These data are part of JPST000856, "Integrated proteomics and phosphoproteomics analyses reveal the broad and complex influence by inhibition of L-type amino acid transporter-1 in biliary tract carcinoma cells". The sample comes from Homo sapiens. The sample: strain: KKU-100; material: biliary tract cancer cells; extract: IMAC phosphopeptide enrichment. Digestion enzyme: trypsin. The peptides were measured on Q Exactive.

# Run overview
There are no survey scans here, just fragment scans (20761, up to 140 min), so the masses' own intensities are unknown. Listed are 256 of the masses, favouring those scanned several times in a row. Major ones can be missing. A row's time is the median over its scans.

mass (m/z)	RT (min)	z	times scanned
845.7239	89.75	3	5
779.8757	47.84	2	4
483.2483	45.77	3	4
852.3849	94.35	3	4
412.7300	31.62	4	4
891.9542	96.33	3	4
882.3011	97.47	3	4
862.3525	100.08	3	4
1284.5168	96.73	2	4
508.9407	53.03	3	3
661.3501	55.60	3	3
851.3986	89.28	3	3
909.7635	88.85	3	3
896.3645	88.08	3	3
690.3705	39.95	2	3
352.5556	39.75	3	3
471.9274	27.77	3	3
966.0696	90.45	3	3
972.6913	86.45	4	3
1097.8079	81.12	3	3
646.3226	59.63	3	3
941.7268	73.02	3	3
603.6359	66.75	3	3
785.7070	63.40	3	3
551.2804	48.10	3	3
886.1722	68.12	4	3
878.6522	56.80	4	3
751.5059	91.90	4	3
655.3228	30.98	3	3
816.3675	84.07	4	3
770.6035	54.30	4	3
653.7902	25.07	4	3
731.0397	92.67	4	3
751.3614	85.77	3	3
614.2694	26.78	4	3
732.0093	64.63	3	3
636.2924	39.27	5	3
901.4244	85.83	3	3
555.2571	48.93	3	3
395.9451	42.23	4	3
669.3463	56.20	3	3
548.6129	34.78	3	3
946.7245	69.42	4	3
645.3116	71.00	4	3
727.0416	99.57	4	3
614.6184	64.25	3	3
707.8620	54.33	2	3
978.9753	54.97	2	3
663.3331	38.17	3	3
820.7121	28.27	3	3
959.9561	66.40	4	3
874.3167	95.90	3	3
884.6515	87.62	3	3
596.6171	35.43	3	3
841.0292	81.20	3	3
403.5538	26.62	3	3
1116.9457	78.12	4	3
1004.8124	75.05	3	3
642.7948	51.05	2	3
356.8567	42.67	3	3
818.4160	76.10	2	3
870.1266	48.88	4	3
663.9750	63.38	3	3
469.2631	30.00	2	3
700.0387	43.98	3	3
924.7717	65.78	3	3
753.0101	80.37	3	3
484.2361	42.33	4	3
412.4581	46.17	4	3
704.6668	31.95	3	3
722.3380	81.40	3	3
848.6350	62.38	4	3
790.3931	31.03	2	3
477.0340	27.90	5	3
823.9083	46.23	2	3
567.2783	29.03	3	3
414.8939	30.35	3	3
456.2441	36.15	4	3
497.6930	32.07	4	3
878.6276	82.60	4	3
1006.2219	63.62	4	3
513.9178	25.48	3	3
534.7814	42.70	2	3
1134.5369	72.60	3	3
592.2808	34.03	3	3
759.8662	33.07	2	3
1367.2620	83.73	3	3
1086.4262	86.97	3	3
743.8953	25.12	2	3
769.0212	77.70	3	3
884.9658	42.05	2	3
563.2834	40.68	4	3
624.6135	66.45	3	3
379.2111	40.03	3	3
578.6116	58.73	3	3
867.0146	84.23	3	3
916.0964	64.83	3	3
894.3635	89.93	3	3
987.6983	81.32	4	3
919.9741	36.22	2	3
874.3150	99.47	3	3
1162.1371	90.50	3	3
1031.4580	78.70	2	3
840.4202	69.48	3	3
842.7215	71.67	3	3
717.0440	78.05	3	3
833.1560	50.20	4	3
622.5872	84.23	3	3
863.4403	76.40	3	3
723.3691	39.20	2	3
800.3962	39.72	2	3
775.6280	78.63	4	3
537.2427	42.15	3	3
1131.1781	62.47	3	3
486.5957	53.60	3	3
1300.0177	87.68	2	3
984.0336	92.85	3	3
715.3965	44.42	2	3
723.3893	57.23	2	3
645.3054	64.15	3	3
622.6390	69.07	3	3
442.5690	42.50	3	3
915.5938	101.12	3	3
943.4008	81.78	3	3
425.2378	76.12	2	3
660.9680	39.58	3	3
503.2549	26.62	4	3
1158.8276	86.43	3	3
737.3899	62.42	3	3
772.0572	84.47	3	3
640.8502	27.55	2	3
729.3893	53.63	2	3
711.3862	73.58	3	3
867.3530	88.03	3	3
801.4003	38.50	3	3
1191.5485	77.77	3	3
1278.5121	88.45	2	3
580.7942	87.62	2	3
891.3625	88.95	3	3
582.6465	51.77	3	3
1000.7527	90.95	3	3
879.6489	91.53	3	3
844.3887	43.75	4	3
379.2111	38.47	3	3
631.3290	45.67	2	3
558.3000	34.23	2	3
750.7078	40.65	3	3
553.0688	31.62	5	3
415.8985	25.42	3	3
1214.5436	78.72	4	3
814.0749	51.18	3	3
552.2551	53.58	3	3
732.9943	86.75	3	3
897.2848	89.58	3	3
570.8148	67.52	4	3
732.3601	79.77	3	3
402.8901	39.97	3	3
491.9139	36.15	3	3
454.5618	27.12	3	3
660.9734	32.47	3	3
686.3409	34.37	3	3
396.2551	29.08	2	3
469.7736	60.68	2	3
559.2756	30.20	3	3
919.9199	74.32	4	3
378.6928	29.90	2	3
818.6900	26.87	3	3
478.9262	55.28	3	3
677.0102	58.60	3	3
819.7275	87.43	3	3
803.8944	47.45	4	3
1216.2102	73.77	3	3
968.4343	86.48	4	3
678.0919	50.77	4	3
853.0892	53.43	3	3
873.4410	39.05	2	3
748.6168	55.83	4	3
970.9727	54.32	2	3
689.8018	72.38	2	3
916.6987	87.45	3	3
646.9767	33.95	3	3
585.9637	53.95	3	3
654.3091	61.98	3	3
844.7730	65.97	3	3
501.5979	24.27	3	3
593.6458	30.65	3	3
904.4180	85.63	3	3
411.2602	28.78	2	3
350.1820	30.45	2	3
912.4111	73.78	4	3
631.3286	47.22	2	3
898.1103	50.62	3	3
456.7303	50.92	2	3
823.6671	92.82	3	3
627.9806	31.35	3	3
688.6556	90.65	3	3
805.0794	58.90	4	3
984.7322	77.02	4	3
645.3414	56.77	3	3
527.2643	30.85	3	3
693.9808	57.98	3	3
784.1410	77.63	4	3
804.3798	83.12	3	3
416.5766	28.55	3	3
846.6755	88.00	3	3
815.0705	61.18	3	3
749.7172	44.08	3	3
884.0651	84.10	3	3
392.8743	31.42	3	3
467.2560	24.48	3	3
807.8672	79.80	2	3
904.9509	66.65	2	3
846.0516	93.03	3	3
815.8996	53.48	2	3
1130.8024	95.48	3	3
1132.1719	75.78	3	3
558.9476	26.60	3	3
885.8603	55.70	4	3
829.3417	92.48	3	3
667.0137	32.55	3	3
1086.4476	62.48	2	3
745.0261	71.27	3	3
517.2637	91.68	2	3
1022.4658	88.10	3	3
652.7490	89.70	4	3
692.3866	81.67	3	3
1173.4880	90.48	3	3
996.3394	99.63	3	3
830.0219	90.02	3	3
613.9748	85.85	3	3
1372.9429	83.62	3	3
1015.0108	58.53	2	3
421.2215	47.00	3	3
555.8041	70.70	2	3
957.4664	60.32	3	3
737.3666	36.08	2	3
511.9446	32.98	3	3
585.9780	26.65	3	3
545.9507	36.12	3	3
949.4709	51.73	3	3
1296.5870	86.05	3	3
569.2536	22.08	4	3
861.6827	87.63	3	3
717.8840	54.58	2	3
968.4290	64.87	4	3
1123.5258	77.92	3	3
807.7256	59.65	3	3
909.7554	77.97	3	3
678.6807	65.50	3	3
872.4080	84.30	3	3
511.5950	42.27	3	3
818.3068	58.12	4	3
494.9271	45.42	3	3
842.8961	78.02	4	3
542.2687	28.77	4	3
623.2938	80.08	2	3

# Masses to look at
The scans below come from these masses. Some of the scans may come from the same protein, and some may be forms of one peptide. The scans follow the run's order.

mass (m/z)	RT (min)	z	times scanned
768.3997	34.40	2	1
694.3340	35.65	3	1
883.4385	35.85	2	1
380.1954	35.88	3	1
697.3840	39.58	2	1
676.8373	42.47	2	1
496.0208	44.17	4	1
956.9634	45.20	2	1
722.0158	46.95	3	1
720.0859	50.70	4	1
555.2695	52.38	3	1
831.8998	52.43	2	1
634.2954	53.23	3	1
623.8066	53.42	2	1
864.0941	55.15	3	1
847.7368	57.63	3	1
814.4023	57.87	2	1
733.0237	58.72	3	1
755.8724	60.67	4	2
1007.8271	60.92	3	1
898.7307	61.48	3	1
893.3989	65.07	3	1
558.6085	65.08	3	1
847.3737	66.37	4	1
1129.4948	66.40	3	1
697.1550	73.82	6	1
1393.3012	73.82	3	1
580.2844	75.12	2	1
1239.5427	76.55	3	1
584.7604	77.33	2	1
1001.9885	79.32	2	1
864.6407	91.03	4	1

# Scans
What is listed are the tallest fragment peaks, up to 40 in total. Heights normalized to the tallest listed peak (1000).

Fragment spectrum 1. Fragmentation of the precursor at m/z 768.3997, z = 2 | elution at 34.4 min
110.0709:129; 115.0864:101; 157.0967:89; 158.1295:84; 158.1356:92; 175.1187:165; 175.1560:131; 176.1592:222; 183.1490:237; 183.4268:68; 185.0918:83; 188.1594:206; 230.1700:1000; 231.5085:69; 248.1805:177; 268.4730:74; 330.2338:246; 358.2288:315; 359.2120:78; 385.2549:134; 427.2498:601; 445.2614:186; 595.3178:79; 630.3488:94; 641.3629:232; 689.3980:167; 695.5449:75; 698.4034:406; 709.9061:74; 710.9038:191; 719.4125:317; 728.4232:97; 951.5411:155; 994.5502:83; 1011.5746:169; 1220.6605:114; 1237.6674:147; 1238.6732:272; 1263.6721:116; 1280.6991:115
Peptide candidates: no reliable match

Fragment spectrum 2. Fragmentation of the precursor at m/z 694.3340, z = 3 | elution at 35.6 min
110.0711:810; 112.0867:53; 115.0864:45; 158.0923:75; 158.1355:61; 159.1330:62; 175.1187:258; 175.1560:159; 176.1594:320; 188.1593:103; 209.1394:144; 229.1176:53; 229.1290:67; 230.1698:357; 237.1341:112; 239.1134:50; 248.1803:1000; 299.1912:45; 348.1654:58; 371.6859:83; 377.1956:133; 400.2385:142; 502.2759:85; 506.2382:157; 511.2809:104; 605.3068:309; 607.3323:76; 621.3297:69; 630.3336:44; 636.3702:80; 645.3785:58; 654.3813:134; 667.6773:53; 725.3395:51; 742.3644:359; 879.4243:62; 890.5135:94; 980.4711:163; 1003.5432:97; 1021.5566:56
Peptide candidates:
1. [+229.1629]-ARSTS[+79.9663]ATDTHHVEMAR isolated at M+2: 50%
2. [+229.1629]-ARSTSAT[+79.9663]DTHHVEMAR isolated at M+2: 20%
3. [+229.1629]-ARS[+79.9663]TSATDTHHVEMAR isolated at M+2: 15%
4. [+229.1629]-ARST[+79.9663]SATDTHHVEMAR isolated at M+2: 10%
Protein: Branched-chain alpha-ketoacid dehydrogenase kinase (BCKDK, O14874)
Labelled peaks (first sequence): {"110.0711": "H immonium", "112.0867": "R-NH3 immonium", "158.0923": "y1-NH3", "175.1187": "y1", "209.1394": "internal HV-CO", "229.1176": "internal VE", "229.1290": "y2-NH3", "230.1698": "tag ion", "237.1341": "internal HV", "239.1134": "internal TH", "371.6859": "y6++", "377.1956": "y3", "506.2382": "y4", "605.3068": "y5", "725.3395": "y6-NH3", "742.3644": "y6", "879.4243": "y7", "980.4711": "y8"}

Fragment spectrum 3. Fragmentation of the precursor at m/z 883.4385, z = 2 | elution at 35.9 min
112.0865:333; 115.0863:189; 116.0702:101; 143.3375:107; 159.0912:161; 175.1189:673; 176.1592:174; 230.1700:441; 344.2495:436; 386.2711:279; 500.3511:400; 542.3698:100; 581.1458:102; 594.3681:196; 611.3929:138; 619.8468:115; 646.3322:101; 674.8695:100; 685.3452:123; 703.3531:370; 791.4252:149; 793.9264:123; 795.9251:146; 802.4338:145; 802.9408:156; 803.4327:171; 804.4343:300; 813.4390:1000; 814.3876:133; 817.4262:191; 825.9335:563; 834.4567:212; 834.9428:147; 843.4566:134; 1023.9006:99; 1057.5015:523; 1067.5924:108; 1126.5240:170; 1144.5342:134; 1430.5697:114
Peptide candidates:
1. [+229.1629]-RRS[+79.9663]PQEGPTWSR: 99%
Protein: Centrosomal protein of 170 kDa protein B (CEP170B, Q9Y4F5)
Labelled peaks: {"112.0865": "R-NH3 immonium", "159.0912": "W immonium", "175.1189": "y1", "230.1700": "tag ion", "386.2711": "b1", "542.3698": "b2", "611.3929": "b3-H3PO4", "646.3322": "y5", "685.3452": "y6-H2O", "703.3531": "y6", "814.3876": "y7-H2O", "834.4567": "parent-H3PO4++", "1057.5015": "y9", "1126.5240": "y10-H3PO4"}

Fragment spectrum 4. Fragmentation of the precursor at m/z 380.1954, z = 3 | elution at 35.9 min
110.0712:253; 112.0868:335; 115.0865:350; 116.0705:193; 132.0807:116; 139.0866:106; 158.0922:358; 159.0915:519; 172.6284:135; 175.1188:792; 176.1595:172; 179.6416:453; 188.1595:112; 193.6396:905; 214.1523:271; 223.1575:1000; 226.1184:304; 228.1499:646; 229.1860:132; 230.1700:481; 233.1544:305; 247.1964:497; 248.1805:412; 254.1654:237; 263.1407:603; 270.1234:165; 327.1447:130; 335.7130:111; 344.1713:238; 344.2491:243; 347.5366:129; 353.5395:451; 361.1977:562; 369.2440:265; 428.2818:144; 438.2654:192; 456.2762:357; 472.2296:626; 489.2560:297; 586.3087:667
Peptide candidates: no peptide assigned

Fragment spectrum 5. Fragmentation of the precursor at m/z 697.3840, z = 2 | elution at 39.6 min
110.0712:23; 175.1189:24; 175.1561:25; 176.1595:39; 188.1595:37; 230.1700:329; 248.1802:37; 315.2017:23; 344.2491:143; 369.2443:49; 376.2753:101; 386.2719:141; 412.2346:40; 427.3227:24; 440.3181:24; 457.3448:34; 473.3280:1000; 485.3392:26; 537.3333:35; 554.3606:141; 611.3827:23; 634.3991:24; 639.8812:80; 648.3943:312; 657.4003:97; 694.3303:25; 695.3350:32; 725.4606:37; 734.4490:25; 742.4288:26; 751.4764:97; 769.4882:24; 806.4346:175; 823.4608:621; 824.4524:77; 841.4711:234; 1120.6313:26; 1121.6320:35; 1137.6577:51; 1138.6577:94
Peptide candidates:
1. [+229.1629]-MRASMDPK[+229.1629]: 85%
Protein: Deoxynucleotidyltransferase terminal-interacting protein 2 (DNTTIP2, Q5QJE6)
Labelled peaks: {"230.1700": "tag ion", "376.2753": "y1", "473.3280": "y2", "806.4346": "b5"}

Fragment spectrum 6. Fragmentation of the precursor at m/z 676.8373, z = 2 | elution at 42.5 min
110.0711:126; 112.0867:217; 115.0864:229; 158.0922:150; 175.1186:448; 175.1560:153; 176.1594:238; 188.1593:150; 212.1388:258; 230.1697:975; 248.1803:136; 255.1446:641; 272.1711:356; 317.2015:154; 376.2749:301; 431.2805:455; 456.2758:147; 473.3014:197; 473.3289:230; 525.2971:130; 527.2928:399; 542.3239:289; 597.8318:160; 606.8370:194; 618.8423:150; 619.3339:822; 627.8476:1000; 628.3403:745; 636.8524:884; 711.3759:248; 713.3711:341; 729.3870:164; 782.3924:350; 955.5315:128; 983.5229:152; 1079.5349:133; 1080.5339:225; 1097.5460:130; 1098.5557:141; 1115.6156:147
Peptide candidates:
1. [+229.1629]-SRS[+79.9663]WPASPR: 99%
Protein: Prostate tumor-overexpressed gene 1 protein (PTOV1, Q86YD1)
Labelled peaks: {"112.0867": "R-NH3 immonium", "158.0922": "y1-NH3", "175.1186": "y1", "230.1697": "tag ion", "255.1446": "y2-NH3", "272.1711": "y2", "317.2015": "b1", "456.2758": "b2-NH3", "473.3014": "b2", "527.2928": "y5", "542.3239": "b3-H3PO4", "627.8476": "parent-H3PO4++", "713.3711": "y6", "782.3924": "y7-H3PO4", "983.5229": "b7-H3PO4"}

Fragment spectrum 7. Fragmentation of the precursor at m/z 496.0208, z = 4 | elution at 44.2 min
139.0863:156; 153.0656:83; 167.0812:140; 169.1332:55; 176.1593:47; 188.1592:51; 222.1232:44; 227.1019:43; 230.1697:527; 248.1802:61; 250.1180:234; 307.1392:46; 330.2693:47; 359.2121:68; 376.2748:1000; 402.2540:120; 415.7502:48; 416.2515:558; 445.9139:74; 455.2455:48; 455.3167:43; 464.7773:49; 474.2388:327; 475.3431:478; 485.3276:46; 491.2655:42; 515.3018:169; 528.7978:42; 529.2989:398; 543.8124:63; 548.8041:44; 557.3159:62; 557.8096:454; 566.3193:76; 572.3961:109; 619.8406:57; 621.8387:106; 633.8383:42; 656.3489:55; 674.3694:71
Peptide candidates:
1. [+229.1629]-EDK[+229.1629]PEGQS[+79.9663]PVK[+229.1629]: 99%
Protein: (E3-independent) E2 ubiquitin-conjugating enzyme (UBE2O, Q9C0C9)
Labelled peaks: {"227.1019": "internal PE", "230.1697": "tag ion", "359.2121": "b1", "376.2748": "y1", "416.2515": "b3++", "455.3167": "internal K[+229.1629]P", "464.7773": "b4++", "474.2388": "b2", "475.3431": "y2", "529.2989": "b5++", "548.8041": "b6-H2O++", "557.8096": "b6++", "572.3961": "y3", "621.8387": "b7++", "656.3489": "b8-H3PO4++"}

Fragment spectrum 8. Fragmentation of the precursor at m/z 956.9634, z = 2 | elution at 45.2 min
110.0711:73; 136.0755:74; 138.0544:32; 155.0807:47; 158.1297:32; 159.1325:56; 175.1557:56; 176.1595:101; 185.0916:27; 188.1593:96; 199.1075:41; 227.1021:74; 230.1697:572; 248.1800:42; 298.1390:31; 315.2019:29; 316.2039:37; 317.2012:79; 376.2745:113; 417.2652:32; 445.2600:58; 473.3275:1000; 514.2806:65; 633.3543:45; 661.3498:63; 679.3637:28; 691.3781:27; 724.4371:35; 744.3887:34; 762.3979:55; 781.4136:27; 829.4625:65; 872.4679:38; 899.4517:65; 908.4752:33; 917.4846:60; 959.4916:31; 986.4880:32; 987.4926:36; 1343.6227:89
Peptide candidates:
1. [+229.1629]-SQSFT[+79.9663]HSPSGDPK[+229.1629]: 40%
2. [+229.1629]-SQSFTHS[+79.9663]PSGDPK[+229.1629]: 35%
3. [+229.1629]-SQS[+79.9663]FTHSPSGDPK[+229.1629]: 25%
Protein: Centrosomal protein of 170 kDa protein B (CEP170B, Q9Y4F5)
Labelled peaks (first sequence): {"110.0711": "H immonium", "185.0916": "internal SP", "230.1697": "tag ion", "317.2012": "b1", "376.2745": "y1", "417.2652": "a2", "445.2600": "b2", "473.3275": "y2", "514.2806": "b3-H2O", "661.3498": "b4-H2O", "679.3637": "b4", "762.3979": "b5-H3PO4", "829.4625": "y6", "899.4517": "b6-H3PO4", "986.4880": "b7-H3PO4", "987.4926": "b7-H3PO4 M+1"}

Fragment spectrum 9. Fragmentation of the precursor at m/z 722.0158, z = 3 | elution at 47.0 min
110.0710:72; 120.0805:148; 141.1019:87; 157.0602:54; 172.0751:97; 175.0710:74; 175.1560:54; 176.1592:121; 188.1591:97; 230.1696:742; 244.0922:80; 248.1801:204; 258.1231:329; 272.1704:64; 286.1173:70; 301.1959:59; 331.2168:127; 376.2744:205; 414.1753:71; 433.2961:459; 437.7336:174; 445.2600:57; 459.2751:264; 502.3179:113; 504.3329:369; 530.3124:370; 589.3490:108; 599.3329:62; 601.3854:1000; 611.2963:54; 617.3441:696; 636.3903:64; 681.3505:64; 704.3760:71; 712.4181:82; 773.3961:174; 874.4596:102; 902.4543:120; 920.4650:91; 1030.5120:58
Peptide candidates:
1. [+229.1629]-TQASSS[+79.9663]FQDSSQPAGK[+229.1629]: 80%
2. [+229.1629]-TQASSSFQDS[+79.9663]SQPAGK[+229.1629]: 10%
3. [+229.1629]-TQASSSFQDSS[+79.9663]QPAGK[+229.1629]: 5%
Protein: 28S rRNA (cytosine(4447)-C(5))-methyltransferase (NOP2, P46087)
Labelled peaks (first sequence): {"120.0805": "F immonium", "157.0602": "internal SS-H2O", "175.0710": "internal SS", "230.1696": "tag ion", "244.0922": "internal QD", "301.1959": "y4++", "331.2168": "b1", "376.2744": "y1", "433.2961": "y2", "459.2751": "b2", "502.3179": "a3", "504.3329": "y3", "530.3124": "b3", "589.3490": "a4", "599.3329": "b4-H2O", "601.3854": "y4", "617.3441": "b4", "704.3760": "b5", "712.4181": "y5-NH3", "773.3961": "b6-H3PO4", "920.4650": "b7-H3PO4"}

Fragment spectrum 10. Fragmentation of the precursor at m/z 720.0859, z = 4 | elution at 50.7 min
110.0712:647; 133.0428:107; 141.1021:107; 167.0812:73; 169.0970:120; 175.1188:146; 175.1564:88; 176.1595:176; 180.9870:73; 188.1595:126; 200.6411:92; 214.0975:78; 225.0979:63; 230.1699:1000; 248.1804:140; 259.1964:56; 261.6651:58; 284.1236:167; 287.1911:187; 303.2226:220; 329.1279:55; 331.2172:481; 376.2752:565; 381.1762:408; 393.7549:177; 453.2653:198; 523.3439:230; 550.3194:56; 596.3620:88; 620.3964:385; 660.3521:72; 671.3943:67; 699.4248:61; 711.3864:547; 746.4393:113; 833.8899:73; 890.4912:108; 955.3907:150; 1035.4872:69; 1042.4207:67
Peptide candidates:
1. [+229.1629]-TPPADPAC[+57.0215]PEREDSHGSGS[+79.9663]PFK[+229.1629]: 80%
2. [+229.1629]-TPPADPAC[+57.0215]PEREDSHGS[+79.9663]GSPFK[+229.1629]: 5%
Protein: LBH domain-containing protein 1 (LBHD1, Q9BQE6)
Labelled peaks (first sequence): {"110.0712": "H immonium", "133.0428": "C(cam) immonium", "141.1021": "internal PA-CO", "169.0970": "internal PA", "225.0979": "internal SH", "230.1699": "tag ion", "284.1236": "internal PAD", "303.2226": "a1", "329.1279": "internal PAC[+57.0215]", "331.2172": "b1", "376.2752": "y1", "381.1762": "internal PPAD", "523.3439": "y2", "596.3620": "b4", "620.3964": "y3", "711.3864": "b5", "746.4393": "y5-H3PO4", "890.4912": "y7-H3PO4"}

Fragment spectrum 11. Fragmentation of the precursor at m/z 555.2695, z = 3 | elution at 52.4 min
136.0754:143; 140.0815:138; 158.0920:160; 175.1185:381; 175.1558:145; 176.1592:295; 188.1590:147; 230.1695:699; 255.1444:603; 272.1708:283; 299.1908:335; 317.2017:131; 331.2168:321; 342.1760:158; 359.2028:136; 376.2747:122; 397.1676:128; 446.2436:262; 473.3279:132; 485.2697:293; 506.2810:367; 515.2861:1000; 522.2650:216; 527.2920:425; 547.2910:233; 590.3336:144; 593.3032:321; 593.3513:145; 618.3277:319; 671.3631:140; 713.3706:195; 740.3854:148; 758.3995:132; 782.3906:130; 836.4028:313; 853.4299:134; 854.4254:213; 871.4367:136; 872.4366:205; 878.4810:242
Peptide candidates:
1. [+229.1629]-TPSS[+79.9663]SSTLAYSPR isolated at M+1: 30%
2. [+229.1629]-TPS[+79.9663]SSSTLAYSPR isolated at M+1: 30%
3. [+229.1629]-TPSSS[+79.9663]STLAYSPR isolated at M+1: 20%
4. [+229.1629]-TPSSSS[+79.9663]TLAYSPR isolated at M+1: 10%
Protein: E3 ubiquitin-protein ligase TRAF7 (TRAF7, Q6Q0C0)
Labelled peaks (first sequence): {"136.0754": "Y immonium", "158.0920": "y1-NH3", "175.1185": "y1", "230.1695": "tag ion", "255.1444": "y2-NH3", "272.1708": "y2", "331.2168": "b1", "342.1760": "y3-NH3", "359.2028": "y3", "522.2650": "y4", "593.3032": "y5"}

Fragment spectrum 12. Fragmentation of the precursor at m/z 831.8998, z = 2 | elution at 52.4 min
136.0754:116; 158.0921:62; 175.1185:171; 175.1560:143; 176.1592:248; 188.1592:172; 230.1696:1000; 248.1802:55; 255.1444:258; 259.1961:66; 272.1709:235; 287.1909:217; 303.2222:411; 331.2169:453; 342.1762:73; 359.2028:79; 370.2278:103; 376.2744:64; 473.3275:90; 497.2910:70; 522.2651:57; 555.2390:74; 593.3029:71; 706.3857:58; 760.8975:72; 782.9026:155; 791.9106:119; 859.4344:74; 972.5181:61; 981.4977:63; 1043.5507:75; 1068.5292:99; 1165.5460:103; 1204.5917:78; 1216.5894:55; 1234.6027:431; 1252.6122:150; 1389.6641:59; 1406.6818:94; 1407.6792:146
Peptide candidates:
1. [+229.1629]-TPS[+79.9663]SSSTLAYSPR: 90%
2. [+229.1629]-T[+79.9663]PSSSSTLAYSPR: 5%
Protein: E3 ubiquitin-protein ligase TRAF7 (TRAF7, Q6Q0C0)
Labelled peaks (first sequence): {"136.0754": "Y immonium", "158.0921": "y1-NH3", "175.1185": "y1", "230.1696": "tag ion", "255.1444": "y2-NH3", "272.1709": "y2", "303.2222": "a1", "331.2169": "b1", "342.1762": "y3-NH3", "359.2028": "y3", "497.2910": "b3-H3PO4", "522.2651": "y4", "593.3029": "y5", "706.3857": "y6", "782.9026": "parent-H3PO4++", "859.4344": "b7-H3PO4", "972.5181": "b8-H3PO4", "981.4977": "y9", "1043.5507": "b9-H3PO4", "1068.5292": "y10", "1234.6027": "y12-H3PO4"}

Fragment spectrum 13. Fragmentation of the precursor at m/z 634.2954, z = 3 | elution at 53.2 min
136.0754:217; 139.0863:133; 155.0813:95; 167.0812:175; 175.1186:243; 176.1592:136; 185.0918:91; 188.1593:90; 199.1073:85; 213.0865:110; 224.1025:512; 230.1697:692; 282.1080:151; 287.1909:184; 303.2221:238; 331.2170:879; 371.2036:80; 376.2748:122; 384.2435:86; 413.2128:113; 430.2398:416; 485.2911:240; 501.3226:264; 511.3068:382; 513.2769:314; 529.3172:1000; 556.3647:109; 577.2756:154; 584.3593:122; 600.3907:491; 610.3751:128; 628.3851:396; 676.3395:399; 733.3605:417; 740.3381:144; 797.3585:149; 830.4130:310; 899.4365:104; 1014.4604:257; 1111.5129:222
Peptide candidates:
1. [+229.1629]-TPTVPDS[+79.9663]PGYM[+15.9949]GPTR: 99%
Protein: Protein MTSS 2 (MTSS2, Q765P7)
Labelled peaks: {"136.0754": "Y immonium", "155.0813": "internal PG", "175.1186": "y1", "185.0918": "internal PD-CO", "199.1073": "internal PT", "213.0865": "internal PD", "230.1697": "tag ion", "303.2221": "a1", "331.2170": "b1", "413.2128": "y4-NH3", "430.2398": "y4", "501.3226": "a3", "511.3068": "b3-H2O", "513.2769": "y5-CH4SO", "529.3172": "b3", "577.2756": "y5", "600.3907": "a4", "610.3751": "b4-H2O", "628.3851": "b4", "676.3395": "y6-CH4SO", "733.3605": "y7-CH4SO", "740.3381": "y6", "797.3585": "y7", "830.4130": "y8-CH4SO"}

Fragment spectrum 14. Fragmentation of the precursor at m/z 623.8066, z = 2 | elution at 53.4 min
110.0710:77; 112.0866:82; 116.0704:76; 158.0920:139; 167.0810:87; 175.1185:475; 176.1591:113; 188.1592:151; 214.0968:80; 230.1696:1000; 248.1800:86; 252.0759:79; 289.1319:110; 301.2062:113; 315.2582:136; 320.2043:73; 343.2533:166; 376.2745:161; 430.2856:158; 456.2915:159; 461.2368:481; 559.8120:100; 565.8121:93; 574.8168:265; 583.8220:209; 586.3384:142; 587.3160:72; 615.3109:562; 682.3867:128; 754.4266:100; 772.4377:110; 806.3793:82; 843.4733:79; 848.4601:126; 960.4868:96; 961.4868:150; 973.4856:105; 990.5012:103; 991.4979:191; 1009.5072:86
Peptide candidates:
1. [+229.1629]-LSSS[+79.9663]VSAMR: 45%
2. [+229.1629]-LSS[+79.9663]SVSAMR: 30%
3. [+229.1629]-LSSSVS[+79.9663]AMR: 25%
Protein: CLIP-associating protein 2 (CLASP2, O75122)
Labelled peaks (first sequence): {"112.0866": "R-NH3 immonium", "158.0920": "y1-NH3", "175.1185": "y1", "230.1696": "tag ion", "289.1319": "y2-NH3", "315.2582": "a1", "343.2533": "b1", "430.2856": "b2", "574.8168": "parent-H3PO4++", "586.3384": "b4-H3PO4", "772.4377": "b6-H3PO4", "806.3793": "y8-H3PO4", "843.4733": "b7-H3PO4"}

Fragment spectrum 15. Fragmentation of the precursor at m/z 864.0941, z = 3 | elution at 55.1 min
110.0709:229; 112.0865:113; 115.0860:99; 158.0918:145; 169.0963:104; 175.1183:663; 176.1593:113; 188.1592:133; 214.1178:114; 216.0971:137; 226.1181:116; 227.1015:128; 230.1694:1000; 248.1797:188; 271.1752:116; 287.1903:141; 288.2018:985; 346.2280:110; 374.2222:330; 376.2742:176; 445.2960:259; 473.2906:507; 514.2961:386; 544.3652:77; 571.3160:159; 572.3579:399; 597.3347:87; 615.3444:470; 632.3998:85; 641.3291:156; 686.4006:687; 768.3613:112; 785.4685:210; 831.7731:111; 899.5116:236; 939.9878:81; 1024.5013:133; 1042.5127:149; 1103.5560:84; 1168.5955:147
Peptide candidates:
1. [+229.1629]-GSVVNVNPTNT[+79.9663]RPQSDTPEIR: 65%
2. [+229.1629]-GSVVNVNPTNTRPQS[+79.9663]DTPEIR: 15%
3. [+229.1629]-GSVVNVNPTNTRPQSDT[+79.9663]PEIR: 5%
Protein: Mitogen-activated protein kinase kinase kinase kinase 4 (MAP4K4, O95819)
Labelled peaks (first sequence): {"112.0865": "R-NH3 immonium", "158.0918": "y1-NH3", "175.1183": "y1", "214.1178": "internal VN", "216.0971": "internal TN", "226.1181": "internal PQ", "227.1015": "internal PE", "230.1694": "tag ion", "271.1752": "y2-NH3", "287.1903": "b1", "288.2018": "y2", "346.2280": "a2", "374.2222": "b2", "445.2960": "a3", "473.2906": "b3", "514.2961": "y4", "544.3652": "a4", "572.3579": "b4", "597.3347": "y5-H2O", "615.3444": "y5", "641.3291": "y11-H3PO4++", "686.4006": "b5", "785.4685": "b6", "899.5116": "b7", "1024.5013": "y9-H2O", "1042.5127": "y9", "1103.5560": "y20-H3PO4++"}

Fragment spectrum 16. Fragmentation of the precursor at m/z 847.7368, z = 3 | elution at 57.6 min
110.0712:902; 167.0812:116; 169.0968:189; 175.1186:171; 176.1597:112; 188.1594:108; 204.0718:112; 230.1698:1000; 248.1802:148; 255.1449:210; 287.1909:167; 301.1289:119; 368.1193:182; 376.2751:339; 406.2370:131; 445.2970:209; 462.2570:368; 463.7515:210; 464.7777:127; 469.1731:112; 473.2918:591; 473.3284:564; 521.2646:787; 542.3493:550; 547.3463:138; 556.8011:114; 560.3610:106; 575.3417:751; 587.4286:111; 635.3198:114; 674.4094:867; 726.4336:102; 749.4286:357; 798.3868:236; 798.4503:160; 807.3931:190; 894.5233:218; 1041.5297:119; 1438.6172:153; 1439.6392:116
Peptide candidates:
1. [+229.1629]-TMIVHDDVESEPAM[+15.9949]TPS[+79.9663]K[+229.1629]: 85%
2. [+229.1629]-TMIVHDDVESEPAM[+15.9949]T[+79.9663]PSK[+229.1629]: 15%
Protein: Mitogen-activated protein kinase kinase kinase kinase 4 (MAP4K4, O95819)
Labelled peaks (first sequence): {"110.0712": "H immonium", "169.0968": "internal PA", "230.1698": "tag ion", "368.1193": "internal HDD", "376.2751": "y1", "406.2370": "b5++", "445.2970": "y2-H3PO4", "462.2570": "b2", "463.7515": "b6++", "521.2646": "b7++", "542.3493": "y3-H3PO4", "547.3463": "a3", "575.3417": "b3", "635.3198": "b9++", "674.4094": "b4", "1041.5297": "b7"}

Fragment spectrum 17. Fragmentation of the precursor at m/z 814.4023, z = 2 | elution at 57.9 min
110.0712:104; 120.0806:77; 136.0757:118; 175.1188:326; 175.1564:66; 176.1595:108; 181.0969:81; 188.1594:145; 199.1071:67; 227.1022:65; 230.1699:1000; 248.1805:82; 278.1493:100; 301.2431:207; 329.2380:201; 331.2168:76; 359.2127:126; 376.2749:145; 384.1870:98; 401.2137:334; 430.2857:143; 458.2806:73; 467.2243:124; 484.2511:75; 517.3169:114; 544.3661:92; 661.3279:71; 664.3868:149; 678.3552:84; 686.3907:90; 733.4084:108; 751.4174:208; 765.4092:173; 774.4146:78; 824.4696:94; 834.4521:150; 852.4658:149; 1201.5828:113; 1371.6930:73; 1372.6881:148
Peptide candidates:
1. [+229.1629]-VTSFSTPPT[+79.9663]PER: 99%
Protein: Uncharacterized protein KIAA0930 (KIAA0930, Q6ICG6)
Labelled peaks: {"120.0806": "F immonium", "175.1188": "y1", "181.0969": "internal TP-H2O", "199.1071": "internal TP", "227.1022": "internal PE", "230.1699": "tag ion", "301.2431": "a1", "329.2380": "b1", "384.1870": "y3-NH3", "401.2137": "y3", "430.2857": "b2", "484.2511": "y4-H3PO4", "517.3169": "b3", "664.3868": "b4", "678.3552": "y6-H3PO4", "733.4084": "b5-H2O", "751.4174": "b5", "765.4092": "parent-H3PO4++", "824.4696": "a6", "834.4521": "b6-H2O", "852.4658": "b6", "1201.5828": "y11-H3PO4"}

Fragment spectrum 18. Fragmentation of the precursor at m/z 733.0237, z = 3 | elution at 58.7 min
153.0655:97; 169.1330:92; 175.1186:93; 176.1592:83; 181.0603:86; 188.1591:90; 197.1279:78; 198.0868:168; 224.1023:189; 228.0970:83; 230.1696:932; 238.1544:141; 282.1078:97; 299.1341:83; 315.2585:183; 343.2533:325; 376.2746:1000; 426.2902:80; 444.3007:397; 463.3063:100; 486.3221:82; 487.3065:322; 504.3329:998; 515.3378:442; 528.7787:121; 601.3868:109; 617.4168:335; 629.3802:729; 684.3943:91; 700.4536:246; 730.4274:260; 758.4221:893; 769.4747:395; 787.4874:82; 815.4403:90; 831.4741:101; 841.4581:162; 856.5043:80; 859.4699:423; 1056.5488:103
Peptide candidates:
1. [+229.1629]-LTANETQS[+79.9663]ASST[+79.9663]LQK[+229.1629]: 65%
2. [+229.1629]-LTANETQS[+79.9663]ASS[+79.9663]TLQK[+229.1629]: 20%
3. [+229.1629]-LTANETQS[+79.9663]AS[+79.9663]STLQK[+229.1629]: 5%
4. [+229.1629]-LTANETQSAS[+79.9663]ST[+79.9663]LQK[+229.1629]: 5%
Protein: a variant or close relative of Mitogen-activated protein kinase kinase kinase kinase 4 (MAP4K4, O95819)
Labelled peaks (first sequence): {"230.1696": "tag ion", "315.2585": "a1", "343.2533": "b1", "376.2746": "y1", "426.2902": "b2-H2O", "444.3007": "b2", "486.3221": "y2-H2O", "487.3065": "y2-NH3", "504.3329": "y2", "515.3378": "b3", "601.3868": "a4", "617.4168": "y3", "629.3802": "b4", "700.4536": "y4-H3PO4", "730.4274": "a5", "758.4221": "b5", "787.4874": "y5-H3PO4", "831.4741": "a6", "841.4581": "b6-H2O", "859.4699": "b6", "1056.5488": "b8-H3PO4"}

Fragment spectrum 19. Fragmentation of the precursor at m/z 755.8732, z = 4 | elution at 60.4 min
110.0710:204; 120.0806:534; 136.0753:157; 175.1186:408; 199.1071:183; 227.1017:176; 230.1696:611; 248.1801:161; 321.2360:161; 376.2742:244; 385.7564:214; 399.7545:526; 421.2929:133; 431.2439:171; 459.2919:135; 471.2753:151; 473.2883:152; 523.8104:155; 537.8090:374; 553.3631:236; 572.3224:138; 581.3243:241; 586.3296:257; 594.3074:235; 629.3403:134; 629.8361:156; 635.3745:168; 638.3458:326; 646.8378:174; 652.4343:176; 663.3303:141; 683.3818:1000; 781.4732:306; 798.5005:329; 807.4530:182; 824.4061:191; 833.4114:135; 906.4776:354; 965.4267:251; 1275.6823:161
Peptide candidates:
1. [+229.1629]-RALVEFESNPEETREPGS[+79.9663]PPSVQR: 90%
Protein: Coiled-coil domain-containing protein 86 (CCDC86, Q9H6F5)
Labelled peaks: {"120.0806": "F immonium", "175.1186": "y1", "199.1071": "internal PE-CO", "227.1017": "internal PE", "230.1696": "tag ion", "399.7545": "b5++", "473.2883": "b6++", "537.8090": "b7++", "553.3631": "b3-NH3", "572.3224": "b8-H2O++", "581.3243": "b8++", "586.3296": "y5", "629.3403": "b9-H2O++", "629.8361": "b9-NH3++", "638.3458": "b9++", "646.8378": "y12-H3PO4++", "652.4343": "b4-NH3", "683.3818": "y6", "781.4732": "b5-NH3", "798.5005": "b5", "824.4061": "y15-H3PO4++", "906.4776": "y9-H3PO4", "965.4267": "y17-NH3++", "1275.6823": "b9"}

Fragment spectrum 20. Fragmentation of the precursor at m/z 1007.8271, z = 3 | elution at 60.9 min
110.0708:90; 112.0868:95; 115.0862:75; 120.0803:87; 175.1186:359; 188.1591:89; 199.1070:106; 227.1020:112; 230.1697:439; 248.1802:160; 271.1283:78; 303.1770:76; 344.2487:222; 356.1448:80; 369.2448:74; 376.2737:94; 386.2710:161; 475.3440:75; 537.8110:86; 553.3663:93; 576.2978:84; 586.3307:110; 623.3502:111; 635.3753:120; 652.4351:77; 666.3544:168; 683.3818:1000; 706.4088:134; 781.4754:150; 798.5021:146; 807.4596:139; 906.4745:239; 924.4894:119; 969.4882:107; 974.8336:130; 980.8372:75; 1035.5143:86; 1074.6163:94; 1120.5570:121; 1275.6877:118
Peptide candidates:
1. [+229.1629]-RALVEFESNPEETREPGS[+79.9663]PPSVQR isolated at M+1: 85%
2. [+229.1629]-RALVEFESNPEET[+79.9663]REPGSPPSVQR isolated at M+1: 5%
Protein: Coiled-coil domain-containing protein 86 (CCDC86, Q9H6F5)
Labelled peaks (first sequence): {"112.0868": "R-NH3 immonium", "120.0803": "F immonium", "175.1186": "y1", "199.1070": "internal PE-CO", "227.1020": "internal PE", "230.1697": "tag ion", "303.1770": "y2", "356.1448": "internal PEE", "386.2710": "b1", "537.8110": "b7++", "553.3663": "b3-NH3", "586.3307": "y5", "652.4351": "b4-NH3", "666.3544": "y6-NH3", "683.3818": "y6", "781.4754": "b5-NH3", "798.5021": "b5", "906.4745": "y9-H3PO4", "974.8336": "parent-H3PO4+++", "1035.5143": "y10-H3PO4", "1074.6163": "b7", "1120.5570": "b18-H3PO4++", "1275.6877": "b9"}

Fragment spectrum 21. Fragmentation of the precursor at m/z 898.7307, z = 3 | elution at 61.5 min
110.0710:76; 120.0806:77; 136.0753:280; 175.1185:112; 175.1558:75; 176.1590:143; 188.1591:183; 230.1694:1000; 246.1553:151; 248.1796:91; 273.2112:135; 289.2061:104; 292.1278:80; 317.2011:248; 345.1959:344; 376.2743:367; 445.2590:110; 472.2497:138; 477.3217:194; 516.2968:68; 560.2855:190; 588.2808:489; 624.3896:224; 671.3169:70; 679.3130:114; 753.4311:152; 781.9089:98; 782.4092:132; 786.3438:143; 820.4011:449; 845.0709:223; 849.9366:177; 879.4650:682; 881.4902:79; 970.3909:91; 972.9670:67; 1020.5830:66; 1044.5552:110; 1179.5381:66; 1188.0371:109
Peptide candidates:
1. [+229.1629]-DQDM[+15.9949]DS[+79.9663]DRAYQYQEFTK[+229.1629]: 85%
2. [+229.1629]-DQDM[+15.9949]DSDRAY[+79.9663]QYQEFTK[+229.1629]: 15%
Protein: G patch domain-containing protein 2 (GPATCH2, Q9NW75)
Labelled peaks (first sequence): {"120.0806": "F immonium", "136.0753": "Y immonium", "230.1694": "tag ion", "317.2011": "a1", "345.1959": "b1", "376.2743": "y1", "445.2590": "a2", "477.3217": "y2", "560.2855": "a3", "588.2808": "b3", "624.3896": "y3", "671.3169": "b4-CH4SO", "753.4311": "y4", "781.9089": "y10++", "782.4092": "y10++ M+1", "786.3438": "b5-CH4SO", "881.4902": "y5", "1044.5552": "y6"}

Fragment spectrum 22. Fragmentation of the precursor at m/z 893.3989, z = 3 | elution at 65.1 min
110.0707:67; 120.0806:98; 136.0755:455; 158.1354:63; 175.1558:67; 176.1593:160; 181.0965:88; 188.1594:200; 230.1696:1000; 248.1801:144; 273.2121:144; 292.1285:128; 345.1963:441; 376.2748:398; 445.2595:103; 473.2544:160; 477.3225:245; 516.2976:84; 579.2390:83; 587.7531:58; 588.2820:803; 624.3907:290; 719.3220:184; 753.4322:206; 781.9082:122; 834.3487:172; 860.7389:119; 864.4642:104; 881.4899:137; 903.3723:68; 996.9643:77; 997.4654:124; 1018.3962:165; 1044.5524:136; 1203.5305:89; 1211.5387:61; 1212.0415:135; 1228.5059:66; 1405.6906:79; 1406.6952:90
Relative to scan 21, the neutral mass is about 16.00 Da lighter. The peaks in common include scan 21's b3, y1, y2, y3, y4, y5, y6 and y10++.
Peptide candidates:
1. [+229.1629]-DQDMDS[+79.9663]DRAYQYQEFTK[+229.1629]: 99%
Protein: G patch domain-containing protein 2 (GPATCH2, Q9NW75)
Labelled peaks: {"120.0806": "F immonium", "136.0755": "Y immonium", "230.1696": "tag ion", "292.1285": "internal YQ", "345.1963": "b1", "376.2748": "y1", "445.2595": "a2", "473.2544": "b2", "477.3225": "y2", "587.7531": "b8-H3PO4++", "588.2820": "b3", "624.3907": "y3", "719.3220": "b4", "753.4322": "y4", "781.9082": "y10++", "834.3487": "b5", "860.7389": "parent-H3PO4+++", "864.4642": "y5-NH3", "881.4899": "y5", "903.3723": "b6-H3PO4", "996.9643": "y14-H3PO4++", "997.4654": "y14-H3PO4++ M+1", "1018.3962": "b7-H3PO4", "1044.5524": "y6"}

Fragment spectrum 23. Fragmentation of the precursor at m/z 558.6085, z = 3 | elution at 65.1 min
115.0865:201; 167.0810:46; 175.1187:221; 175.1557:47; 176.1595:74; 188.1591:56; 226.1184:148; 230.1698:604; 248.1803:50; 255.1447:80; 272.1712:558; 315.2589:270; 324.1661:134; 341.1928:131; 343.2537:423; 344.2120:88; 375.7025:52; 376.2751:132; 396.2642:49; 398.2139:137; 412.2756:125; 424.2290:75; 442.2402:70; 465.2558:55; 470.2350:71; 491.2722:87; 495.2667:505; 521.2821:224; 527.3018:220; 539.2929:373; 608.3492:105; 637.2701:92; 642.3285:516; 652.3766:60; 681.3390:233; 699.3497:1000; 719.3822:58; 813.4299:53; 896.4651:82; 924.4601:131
Peptide candidates: no peptide assigned

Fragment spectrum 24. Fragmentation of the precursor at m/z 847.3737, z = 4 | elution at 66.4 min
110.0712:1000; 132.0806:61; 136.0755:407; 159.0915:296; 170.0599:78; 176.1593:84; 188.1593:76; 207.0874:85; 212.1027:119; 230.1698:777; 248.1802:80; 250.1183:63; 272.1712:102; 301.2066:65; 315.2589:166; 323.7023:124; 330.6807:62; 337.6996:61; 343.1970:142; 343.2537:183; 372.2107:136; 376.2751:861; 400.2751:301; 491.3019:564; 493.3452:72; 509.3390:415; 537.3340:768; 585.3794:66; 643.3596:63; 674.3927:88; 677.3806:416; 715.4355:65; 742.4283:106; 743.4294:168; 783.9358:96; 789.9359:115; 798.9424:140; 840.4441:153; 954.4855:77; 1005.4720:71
Peptide candidates:
1. [+229.1629]-IGHHS[+79.9663]TS[+79.9663]DDSSAYRSVDEVNYWDK[+229.1629]: 15%
2. [+229.1629]-IGHHS[+79.9663]TSDDS[+79.9663]SAYRSVDEVNYWDK[+229.1629]: 15%
3. [+229.1629]-IGHHS[+79.9663]TSDDSSAYRS[+79.9663]VDEVNYWDK[+229.1629]: 15%
4. [+229.1629]-IGHHS[+79.9663]TSDDSS[+79.9663]AYRSVDEVNYWDK[+229.1629]: 15%
Protein: 2-oxoisovalerate dehydrogenase subunit alpha, mitochondrial (BCKDHA, P12694), if the peptide is right
Labelled peaks (first sequence): {"110.0712": "H immonium", "136.0755": "Y immonium", "159.0915": "W immonium", "230.1698": "tag ion", "315.2589": "a1", "330.6807": "y3-NH3++", "337.6996": "b4++", "343.2537": "b1", "372.2107": "b5-H3PO4++", "376.2751": "y1", "400.2751": "b2", "491.3019": "y2", "509.3390": "a3", "537.3340": "b3", "674.3927": "b4", "677.3806": "y3", "840.4441": "y4", "954.4855": "y5"}

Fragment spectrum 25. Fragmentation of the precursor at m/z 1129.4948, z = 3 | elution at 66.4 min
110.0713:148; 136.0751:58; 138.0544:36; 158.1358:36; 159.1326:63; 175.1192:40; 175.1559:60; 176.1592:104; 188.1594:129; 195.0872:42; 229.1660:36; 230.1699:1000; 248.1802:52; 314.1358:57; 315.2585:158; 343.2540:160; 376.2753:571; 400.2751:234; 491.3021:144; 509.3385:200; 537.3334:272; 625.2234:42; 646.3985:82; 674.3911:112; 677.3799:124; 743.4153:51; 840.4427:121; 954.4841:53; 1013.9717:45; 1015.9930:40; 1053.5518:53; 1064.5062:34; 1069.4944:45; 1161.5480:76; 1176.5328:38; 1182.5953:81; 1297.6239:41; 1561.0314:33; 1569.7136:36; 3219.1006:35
Peptide candidates:
1. [+229.1629]-IGHHS[+79.9663]TSDDSSAYRS[+79.9663]VDEVNYWDK[+229.1629]: 35%
2. [+229.1629]-IGHHSTS[+79.9663]DDSSAYRS[+79.9663]VDEVNYWDK[+229.1629]: 15%
3. [+229.1629]-IGHHS[+79.9663]TSDDS[+79.9663]SAYRSVDEVNYWDK[+229.1629]: 10%
4. [+229.1629]-IGHHS[+79.9663]TSDDSS[+79.9663]AYRSVDEVNYWDK[+229.1629]: 5%
Protein: 2-oxoisovalerate dehydrogenase subunit alpha, mitochondrial (BCKDHA, P12694), if the peptide is right
Labelled peaks (first sequence): {"110.0713": "H immonium", "136.0751": "Y immonium", "195.0872": "internal GH", "230.1699": "tag ion", "315.2585": "a1", "343.2540": "b1", "376.2753": "y1", "400.2751": "b2", "491.3021": "y2", "509.3385": "a3", "537.3334": "b3", "646.3985": "a4", "674.3911": "b4", "677.3799": "y3", "743.4153": "b5-H3PO4", "840.4427": "y4", "954.4841": "y5", "1053.5518": "y6", "1161.5480": "b9-H3PO4", "1182.5953": "y7", "1297.6239": "y8", "1569.7136": "b13-H3PO4"}

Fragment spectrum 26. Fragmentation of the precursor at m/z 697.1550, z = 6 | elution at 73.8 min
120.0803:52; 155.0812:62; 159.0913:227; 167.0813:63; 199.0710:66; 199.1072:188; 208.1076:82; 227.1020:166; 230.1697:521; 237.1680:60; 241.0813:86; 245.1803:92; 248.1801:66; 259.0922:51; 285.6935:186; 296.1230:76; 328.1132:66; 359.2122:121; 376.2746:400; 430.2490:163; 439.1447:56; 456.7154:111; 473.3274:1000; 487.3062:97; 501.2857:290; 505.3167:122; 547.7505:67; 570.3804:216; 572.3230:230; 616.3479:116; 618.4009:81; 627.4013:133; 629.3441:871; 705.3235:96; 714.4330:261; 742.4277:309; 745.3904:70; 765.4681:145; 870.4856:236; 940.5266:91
Peptide candidates:
1. [+229.1629]-EAAAGIQWS[+79.9663]EEETEDEEEEK[+229.1629]EVT[+79.9663]PESGPPK[+229.1629]: 50%
2. [+229.1629]-EAAAGIQWSEEET[+79.9663]EDEEEEK[+229.1629]EVT[+79.9663]PESGPPK[+229.1629]: 30%
3. [+229.1629]-EAAAGIQWS[+79.9663]EEET[+79.9663]EDEEEEK[+229.1629]EVTPESGPPK[+229.1629]: 5%
Protein: 28S rRNA (cytosine(4447)-C(5))-methyltransferase (NOP2, P46087)
Labelled peaks (first sequence): {"155.0812": "internal GP", "159.0913": "W immonium", "199.1072": "internal PE-CO", "227.1020": "internal PE", "230.1697": "tag ion", "237.1680": "y2++", "241.0813": "internal EE-H2O", "259.0922": "internal EE", "285.6935": "y3++", "359.2122": "b1", "376.2746": "y1", "430.2490": "b2", "473.3274": "y2", "487.3062": "internal EK[+229.1629]", "501.2857": "b3", "570.3804": "y3", "572.3230": "b4", "616.3479": "internal EEK[+229.1629]", "627.4013": "y4", "629.3441": "b5", "714.4330": "y5", "742.4277": "b6", "745.3904": "internal EEEK[+229.1629]", "870.4856": "b7", "940.5266": "y7"}

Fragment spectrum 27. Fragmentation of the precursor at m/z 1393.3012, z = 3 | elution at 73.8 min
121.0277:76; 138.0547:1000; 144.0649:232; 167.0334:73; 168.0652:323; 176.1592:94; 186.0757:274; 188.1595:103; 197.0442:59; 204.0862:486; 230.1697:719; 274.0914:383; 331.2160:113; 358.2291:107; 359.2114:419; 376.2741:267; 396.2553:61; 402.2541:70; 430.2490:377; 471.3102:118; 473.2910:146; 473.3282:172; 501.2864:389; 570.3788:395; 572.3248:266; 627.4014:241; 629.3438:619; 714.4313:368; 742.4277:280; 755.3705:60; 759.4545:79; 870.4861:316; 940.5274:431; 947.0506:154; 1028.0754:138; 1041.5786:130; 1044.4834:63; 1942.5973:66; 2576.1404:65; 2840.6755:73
Peptide candidates:
1. [+229.1629]-EAAAGIQWS[+79.9663]EEET[+79.9663]EDEEEEK[+229.1629]EVTPESGPPK[+229.1629]: 75%
2. [+229.1629]-EAAAGIQWS[+79.9663]EEETEDEEEEK[+229.1629]EVT[+79.9663]PESGPPK[+229.1629]: 10%
Protein: 28S rRNA (cytosine(4447)-C(5))-methyltransferase (NOP2, P46087)
Labelled peaks (first sequence): {"230.1697": "tag ion", "331.2160": "a1", "359.2114": "b1", "376.2741": "y1", "402.2541": "a2", "430.2490": "b2", "473.2910": "a3", "473.3282": "y2", "501.2864": "b3", "570.3788": "y3", "572.3248": "b4", "627.4014": "y4", "629.3438": "b5", "714.4313": "y5", "742.4277": "b6", "870.4861": "b7", "940.5274": "y7", "1041.5786": "y8"}

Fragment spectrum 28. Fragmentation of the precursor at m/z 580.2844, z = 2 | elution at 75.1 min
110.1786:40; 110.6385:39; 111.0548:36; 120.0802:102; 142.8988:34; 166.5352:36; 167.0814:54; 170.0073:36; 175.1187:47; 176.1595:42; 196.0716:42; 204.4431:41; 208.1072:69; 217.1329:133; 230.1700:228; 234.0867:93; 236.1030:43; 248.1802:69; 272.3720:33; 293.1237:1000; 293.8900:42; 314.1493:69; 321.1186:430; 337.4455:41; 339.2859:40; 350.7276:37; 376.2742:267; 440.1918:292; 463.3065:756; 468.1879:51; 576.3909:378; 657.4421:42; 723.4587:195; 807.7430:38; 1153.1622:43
Peptide candidates:
1. [+42.0106]-M[+15.9949]LNT[+79.9663]VSK[+229.1629]: 30%
Protein: Endophilin-A2 (SH3GL1, Q99961) (or a close relative), if the peptide is right
Labelled peaks: {"230.1700": "tag ion", "376.2742": "y1", "463.3065": "y2"}

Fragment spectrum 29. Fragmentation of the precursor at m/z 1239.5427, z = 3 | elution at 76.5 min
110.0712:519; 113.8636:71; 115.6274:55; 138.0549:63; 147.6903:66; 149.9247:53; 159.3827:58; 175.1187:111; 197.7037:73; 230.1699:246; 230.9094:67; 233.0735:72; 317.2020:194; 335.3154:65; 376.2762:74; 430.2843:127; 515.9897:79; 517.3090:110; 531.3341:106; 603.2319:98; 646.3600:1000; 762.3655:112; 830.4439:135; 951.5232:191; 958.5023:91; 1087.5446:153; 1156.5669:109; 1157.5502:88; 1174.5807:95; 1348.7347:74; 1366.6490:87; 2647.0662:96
Peptide candidates:
1. [+229.1629]-SLTDPSQESHT[+79.9663]EAISDAETS[+79.9663]SSDISFSGIATR isolated at M+1: 15%
2. [+229.1629]-SLTDPSQESHT[+79.9663]EAISDAETSS[+79.9663]SDISFSGIATR isolated at M+1: 15%
3. [+229.1629]-SLTDPSQESHT[+79.9663]EAISDAETSSS[+79.9663]DISFSGIATR isolated at M+1: 15%
4. [+229.1629]-SLTDPSQESHT[+79.9663]EAIS[+79.9663]DAETSSSDISFSGIATR isolated at M+1: 10%
Protein: Deoxynucleotidyltransferase terminal-interacting protein 2 (DNTTIP2, Q5QJE6), if the peptide is right
Labelled peaks (first sequence): {"110.0712": "H immonium", "175.1187": "y1", "230.1699": "tag ion", "317.2020": "b1", "430.2843": "b2", "517.3090": "y5", "531.3341": "b3", "646.3600": "b4", "762.3655": "b12-H3PO4++", "830.4439": "b6", "951.5232": "y9", "958.5023": "b7", "1087.5446": "b8", "1156.5669": "b9-H2O", "1157.5502": "b9-NH3", "1174.5807": "b9"}

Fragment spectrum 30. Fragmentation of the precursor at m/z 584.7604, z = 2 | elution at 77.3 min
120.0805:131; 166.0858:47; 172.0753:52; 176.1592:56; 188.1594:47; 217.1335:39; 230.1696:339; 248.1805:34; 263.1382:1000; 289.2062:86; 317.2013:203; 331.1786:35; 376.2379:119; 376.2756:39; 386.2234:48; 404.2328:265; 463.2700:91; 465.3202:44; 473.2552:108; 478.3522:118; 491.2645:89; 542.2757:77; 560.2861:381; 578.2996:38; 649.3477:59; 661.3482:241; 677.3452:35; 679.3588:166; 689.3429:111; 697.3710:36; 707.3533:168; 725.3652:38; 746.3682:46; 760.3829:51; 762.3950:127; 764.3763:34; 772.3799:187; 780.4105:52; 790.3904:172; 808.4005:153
Peptide candidates:
1. [+229.1629]-SSSSFT[+79.9663]PF: 99%
Protein: Mitogen-activated protein kinase kinase kinase kinase 4 (MAP4K4, O95819)
Labelled peaks: {"120.0805": "F immonium", "166.0858": "y1", "230.1696": "tag ion", "263.1382": "y2", "289.2062": "a1", "317.2013": "b1", "376.2379": "a2", "386.2234": "b2-H2O", "404.2328": "b2", "463.2700": "a3", "473.2552": "b3-H2O", "491.2645": "b3", "560.2861": "b4-H2O", "578.2996": "b4", "697.3710": "a5", "707.3533": "b5-H2O", "725.3652": "b5", "808.4005": "b6-H3PO4"}

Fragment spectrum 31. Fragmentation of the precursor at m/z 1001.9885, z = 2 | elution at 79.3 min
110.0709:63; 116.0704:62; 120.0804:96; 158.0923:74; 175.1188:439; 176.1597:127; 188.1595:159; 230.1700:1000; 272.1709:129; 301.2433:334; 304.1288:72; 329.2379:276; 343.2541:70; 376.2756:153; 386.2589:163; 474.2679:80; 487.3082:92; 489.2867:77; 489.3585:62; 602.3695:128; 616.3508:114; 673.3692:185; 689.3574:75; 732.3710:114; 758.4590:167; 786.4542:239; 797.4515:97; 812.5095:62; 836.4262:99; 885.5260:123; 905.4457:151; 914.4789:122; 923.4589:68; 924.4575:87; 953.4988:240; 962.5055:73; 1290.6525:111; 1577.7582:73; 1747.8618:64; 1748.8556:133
Peptide candidates:
1. [+229.1629]-VGTEGLVDS[+79.9663]FSQGLER: 99%
Protein: Serine/threonine-protein phosphatase 6 regulatory subunit 2 (PPP6R2, O75170)
Labelled peaks: {"120.0804": "F immonium", "158.0923": "y1-NH3", "175.1188": "y1", "230.1700": "tag ion", "301.2433": "a1", "329.2379": "b1", "386.2589": "b2", "474.2679": "y4", "487.3082": "b3", "616.3508": "b4", "673.3692": "b5", "689.3574": "y6", "758.4590": "a6", "786.4542": "b6", "836.4262": "y7", "885.5260": "b7", "905.4457": "y8-H3PO4"}

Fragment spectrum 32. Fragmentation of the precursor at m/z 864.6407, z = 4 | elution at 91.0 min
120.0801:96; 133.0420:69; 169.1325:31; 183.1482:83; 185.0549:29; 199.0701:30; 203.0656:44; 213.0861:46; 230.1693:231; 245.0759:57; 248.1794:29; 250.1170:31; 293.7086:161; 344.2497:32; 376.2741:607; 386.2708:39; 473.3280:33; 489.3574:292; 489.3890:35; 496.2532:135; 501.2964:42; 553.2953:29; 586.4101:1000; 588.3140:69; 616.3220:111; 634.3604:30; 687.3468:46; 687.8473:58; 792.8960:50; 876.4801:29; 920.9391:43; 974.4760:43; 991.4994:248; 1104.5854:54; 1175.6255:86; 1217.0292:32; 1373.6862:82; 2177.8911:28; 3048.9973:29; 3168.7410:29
Peptide candidates:
1. [+229.1629]-RDDFLDLAES[+79.9663]PNASDTEC[+57.0215]S[+79.9663]DEIPLK[+229.1629]: 35%
2. [+229.1629]-RDDFLDLAES[+79.9663]PNAS[+79.9663]DTEC[+57.0215]SDEIPLK[+229.1629]: 35%
3. [+229.1629]-RDDFLDLAES[+79.9663]PNASDT[+79.9663]EC[+57.0215]SDEIPLK[+229.1629]: 30%
Protein: GRAM domain-containing protein 4 (GRAMD4, Q6IC98)
Labelled peaks (first sequence): {"120.0801": "F immonium", "133.0420": "C(cam) immonium", "185.0549": "internal SD-H2O", "203.0656": "internal SD", "230.1693": "tag ion", "245.0759": "internal DE", "293.7086": "y3++", "376.2741": "y1", "386.2708": "b1", "489.3574": "y2", "496.2532": "b6++", "501.2964": "b2", "586.4101": "y3", "588.3140": "b8++", "616.3220": "b3", "687.3468": "b10-H3PO4++", "687.8473": "b10-H3PO4++ M+1", "792.8960": "b12-H3PO4++", "876.4801": "b5", "974.4760": "b6-NH3", "991.4994": "b6", "1104.5854": "b7", "1175.6255": "b8", "1373.6862": "b10-H3PO4"}

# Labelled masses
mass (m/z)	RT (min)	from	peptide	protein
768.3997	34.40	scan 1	not assigned	-
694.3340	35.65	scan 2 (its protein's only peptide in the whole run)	[+229.1629]-ARSTS[+79.9663]ATDTHHVEMAR isolated at M+2 (site uncertain)	BCKDK (rests on one peptide)
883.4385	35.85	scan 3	[+229.1629]-RRS[+79.9663]PQEGPTWSR	CEP170B
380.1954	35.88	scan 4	not assigned	-
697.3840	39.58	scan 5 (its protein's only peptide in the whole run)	[+229.1629]-MRASMDPK[+229.1629]	DNTTIP2 (rests on one peptide)
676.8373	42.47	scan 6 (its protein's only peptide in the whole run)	[+229.1629]-SRS[+79.9663]WPASPR	PTOV1 (rests on one peptide)
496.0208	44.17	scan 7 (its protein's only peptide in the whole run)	[+229.1629]-EDK[+229.1629]PEGQS[+79.9663]PVK[+229.1629]	UBE2O (rests on one peptide)
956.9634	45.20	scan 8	[+229.1629]-SQSFT[+79.9663]HSPSGDPK[+229.1629] (site uncertain)	CEP170B
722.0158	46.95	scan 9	[+229.1629]-TQASSS[+79.9663]FQDSSQPAGK[+229.1629] (site uncertain)	NOP2
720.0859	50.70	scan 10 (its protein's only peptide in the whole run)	[+229.1629]-TPPADPAC[+57.0215]PEREDSHGSGS[+79.9663]PFK[+229.1629] (site uncertain)	LBHD1 (rests on one peptide)
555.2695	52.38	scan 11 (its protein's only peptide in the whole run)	[+229.1629]-TPSS[+79.9663]SSTLAYSPR isolated at M+1 (site uncertain)	TRAF7 (rests on one peptide)
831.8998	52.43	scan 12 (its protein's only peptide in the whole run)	[+229.1629]-TPS[+79.9663]SSSTLAYSPR (site uncertain)	TRAF7 (rests on one peptide)
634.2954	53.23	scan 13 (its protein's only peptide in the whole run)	[+229.1629]-TPTVPDS[+79.9663]PGYM[+15.9949]GPTR	MTSS2 (rests on one peptide)
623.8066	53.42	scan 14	[+229.1629]-LSSS[+79.9663]VSAMR (site uncertain)	CLASP2
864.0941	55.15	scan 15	[+229.1629]-GSVVNVNPTNT[+79.9663]RPQSDTPEIR (site uncertain)	MAP4K4
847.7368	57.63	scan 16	[+229.1629]-TMIVHDDVESEPAM[+15.9949]TPS[+79.9663]K[+229.1629] (site uncertain)	MAP4K4
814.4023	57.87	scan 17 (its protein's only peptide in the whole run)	[+229.1629]-VTSFSTPPT[+79.9663]PER	KIAA0930 (rests on one peptide)
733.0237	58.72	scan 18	[+229.1629]-LTANETQS[+79.9663]ASST[+79.9663]LQK[+229.1629] (site uncertain)	a variant or close relative of MAP4K4
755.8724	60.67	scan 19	[+229.1629]-RALVEFESNPEETREPGS[+79.9663]PPSVQR	CCDC86
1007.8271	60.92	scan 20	[+229.1629]-RALVEFESNPEETREPGS[+79.9663]PPSVQR isolated at M+1 (site uncertain)	CCDC86
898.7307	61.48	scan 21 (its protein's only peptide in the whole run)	[+229.1629]-DQDM[+15.9949]DS[+79.9663]DRAYQYQEFTK[+229.1629] (site uncertain)	GPATCH2 (rests on one peptide)
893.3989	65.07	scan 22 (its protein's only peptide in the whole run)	[+229.1629]-DQDMDS[+79.9663]DRAYQYQEFTK[+229.1629]	GPATCH2 (rests on one peptide)
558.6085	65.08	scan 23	not assigned	-
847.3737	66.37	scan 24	[+229.1629]-IGHHS[+79.9663]TS[+79.9663]DDSSAYRSVDEVNYWDK[+229.1629] (only a guess)	BCKDHA, if the peptide is right
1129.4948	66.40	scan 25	[+229.1629]-IGHHS[+79.9663]TSDDSSAYRS[+79.9663]VDEVNYWDK[+229.1629] (only a guess)	BCKDHA, if the peptide is right
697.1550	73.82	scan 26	[+229.1629]-EAAAGIQWS[+79.9663]EEETEDEEEEK[+229.1629]EVT[+79.9663]PESGPPK[+229.1629] (site uncertain)	NOP2
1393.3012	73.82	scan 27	[+229.1629]-EAAAGIQWS[+79.9663]EEET[+79.9663]EDEEEEK[+229.1629]EVTPESGPPK[+229.1629] (site uncertain)	NOP2
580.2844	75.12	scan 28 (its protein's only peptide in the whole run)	[+42.0106]-M[+15.9949]LNT[+79.9663]VSK[+229.1629] (only a guess)	SH3GL1 (or a close relative), if the peptide is right (rests on one peptide)
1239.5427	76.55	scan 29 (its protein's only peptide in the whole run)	[+229.1629]-SLTDPSQESHT[+79.9663]EAISDAETS[+79.9663]SSDISFSGIATR isolated at M+1 (only a guess)	DNTTIP2, if the peptide is right (rests on one peptide)
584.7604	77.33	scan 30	[+229.1629]-SSSSFT[+79.9663]PF	MAP4K4
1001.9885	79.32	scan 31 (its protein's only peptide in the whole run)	[+229.1629]-VGTEGLVDS[+79.9663]FSQGLER	PPP6R2 (rests on one peptide)
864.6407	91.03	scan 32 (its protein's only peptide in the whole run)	[+229.1629]-RDDFLDLAES[+79.9663]PNASDTEC[+57.0215]S[+79.9663]DEIPLK[+229.1629] (site uncertain)	GRAMD4 (rests on one peptide)

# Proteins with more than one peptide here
- Scans 3 and 8: 2 peptides of Centrosomal protein of 170 kDa protein B (CEP170B, Q9Y4F5). These scans cover residues 419-431 and 770-781 of its 1589 residues.
- Scans 9, 26 and 27: 2 peptides of 28S rRNA (cytosine(4447)-C(5))-methyltransferase (NOP2, P46087). These scans cover residues 173-202 and 670-685 of its 812 residues.
- Scans 15, 16, 18 and 30: 4 peptides of Mitogen-activated protein kinase kinase kinase kinase 4 (MAP4K4, O95819) or of its close relatives.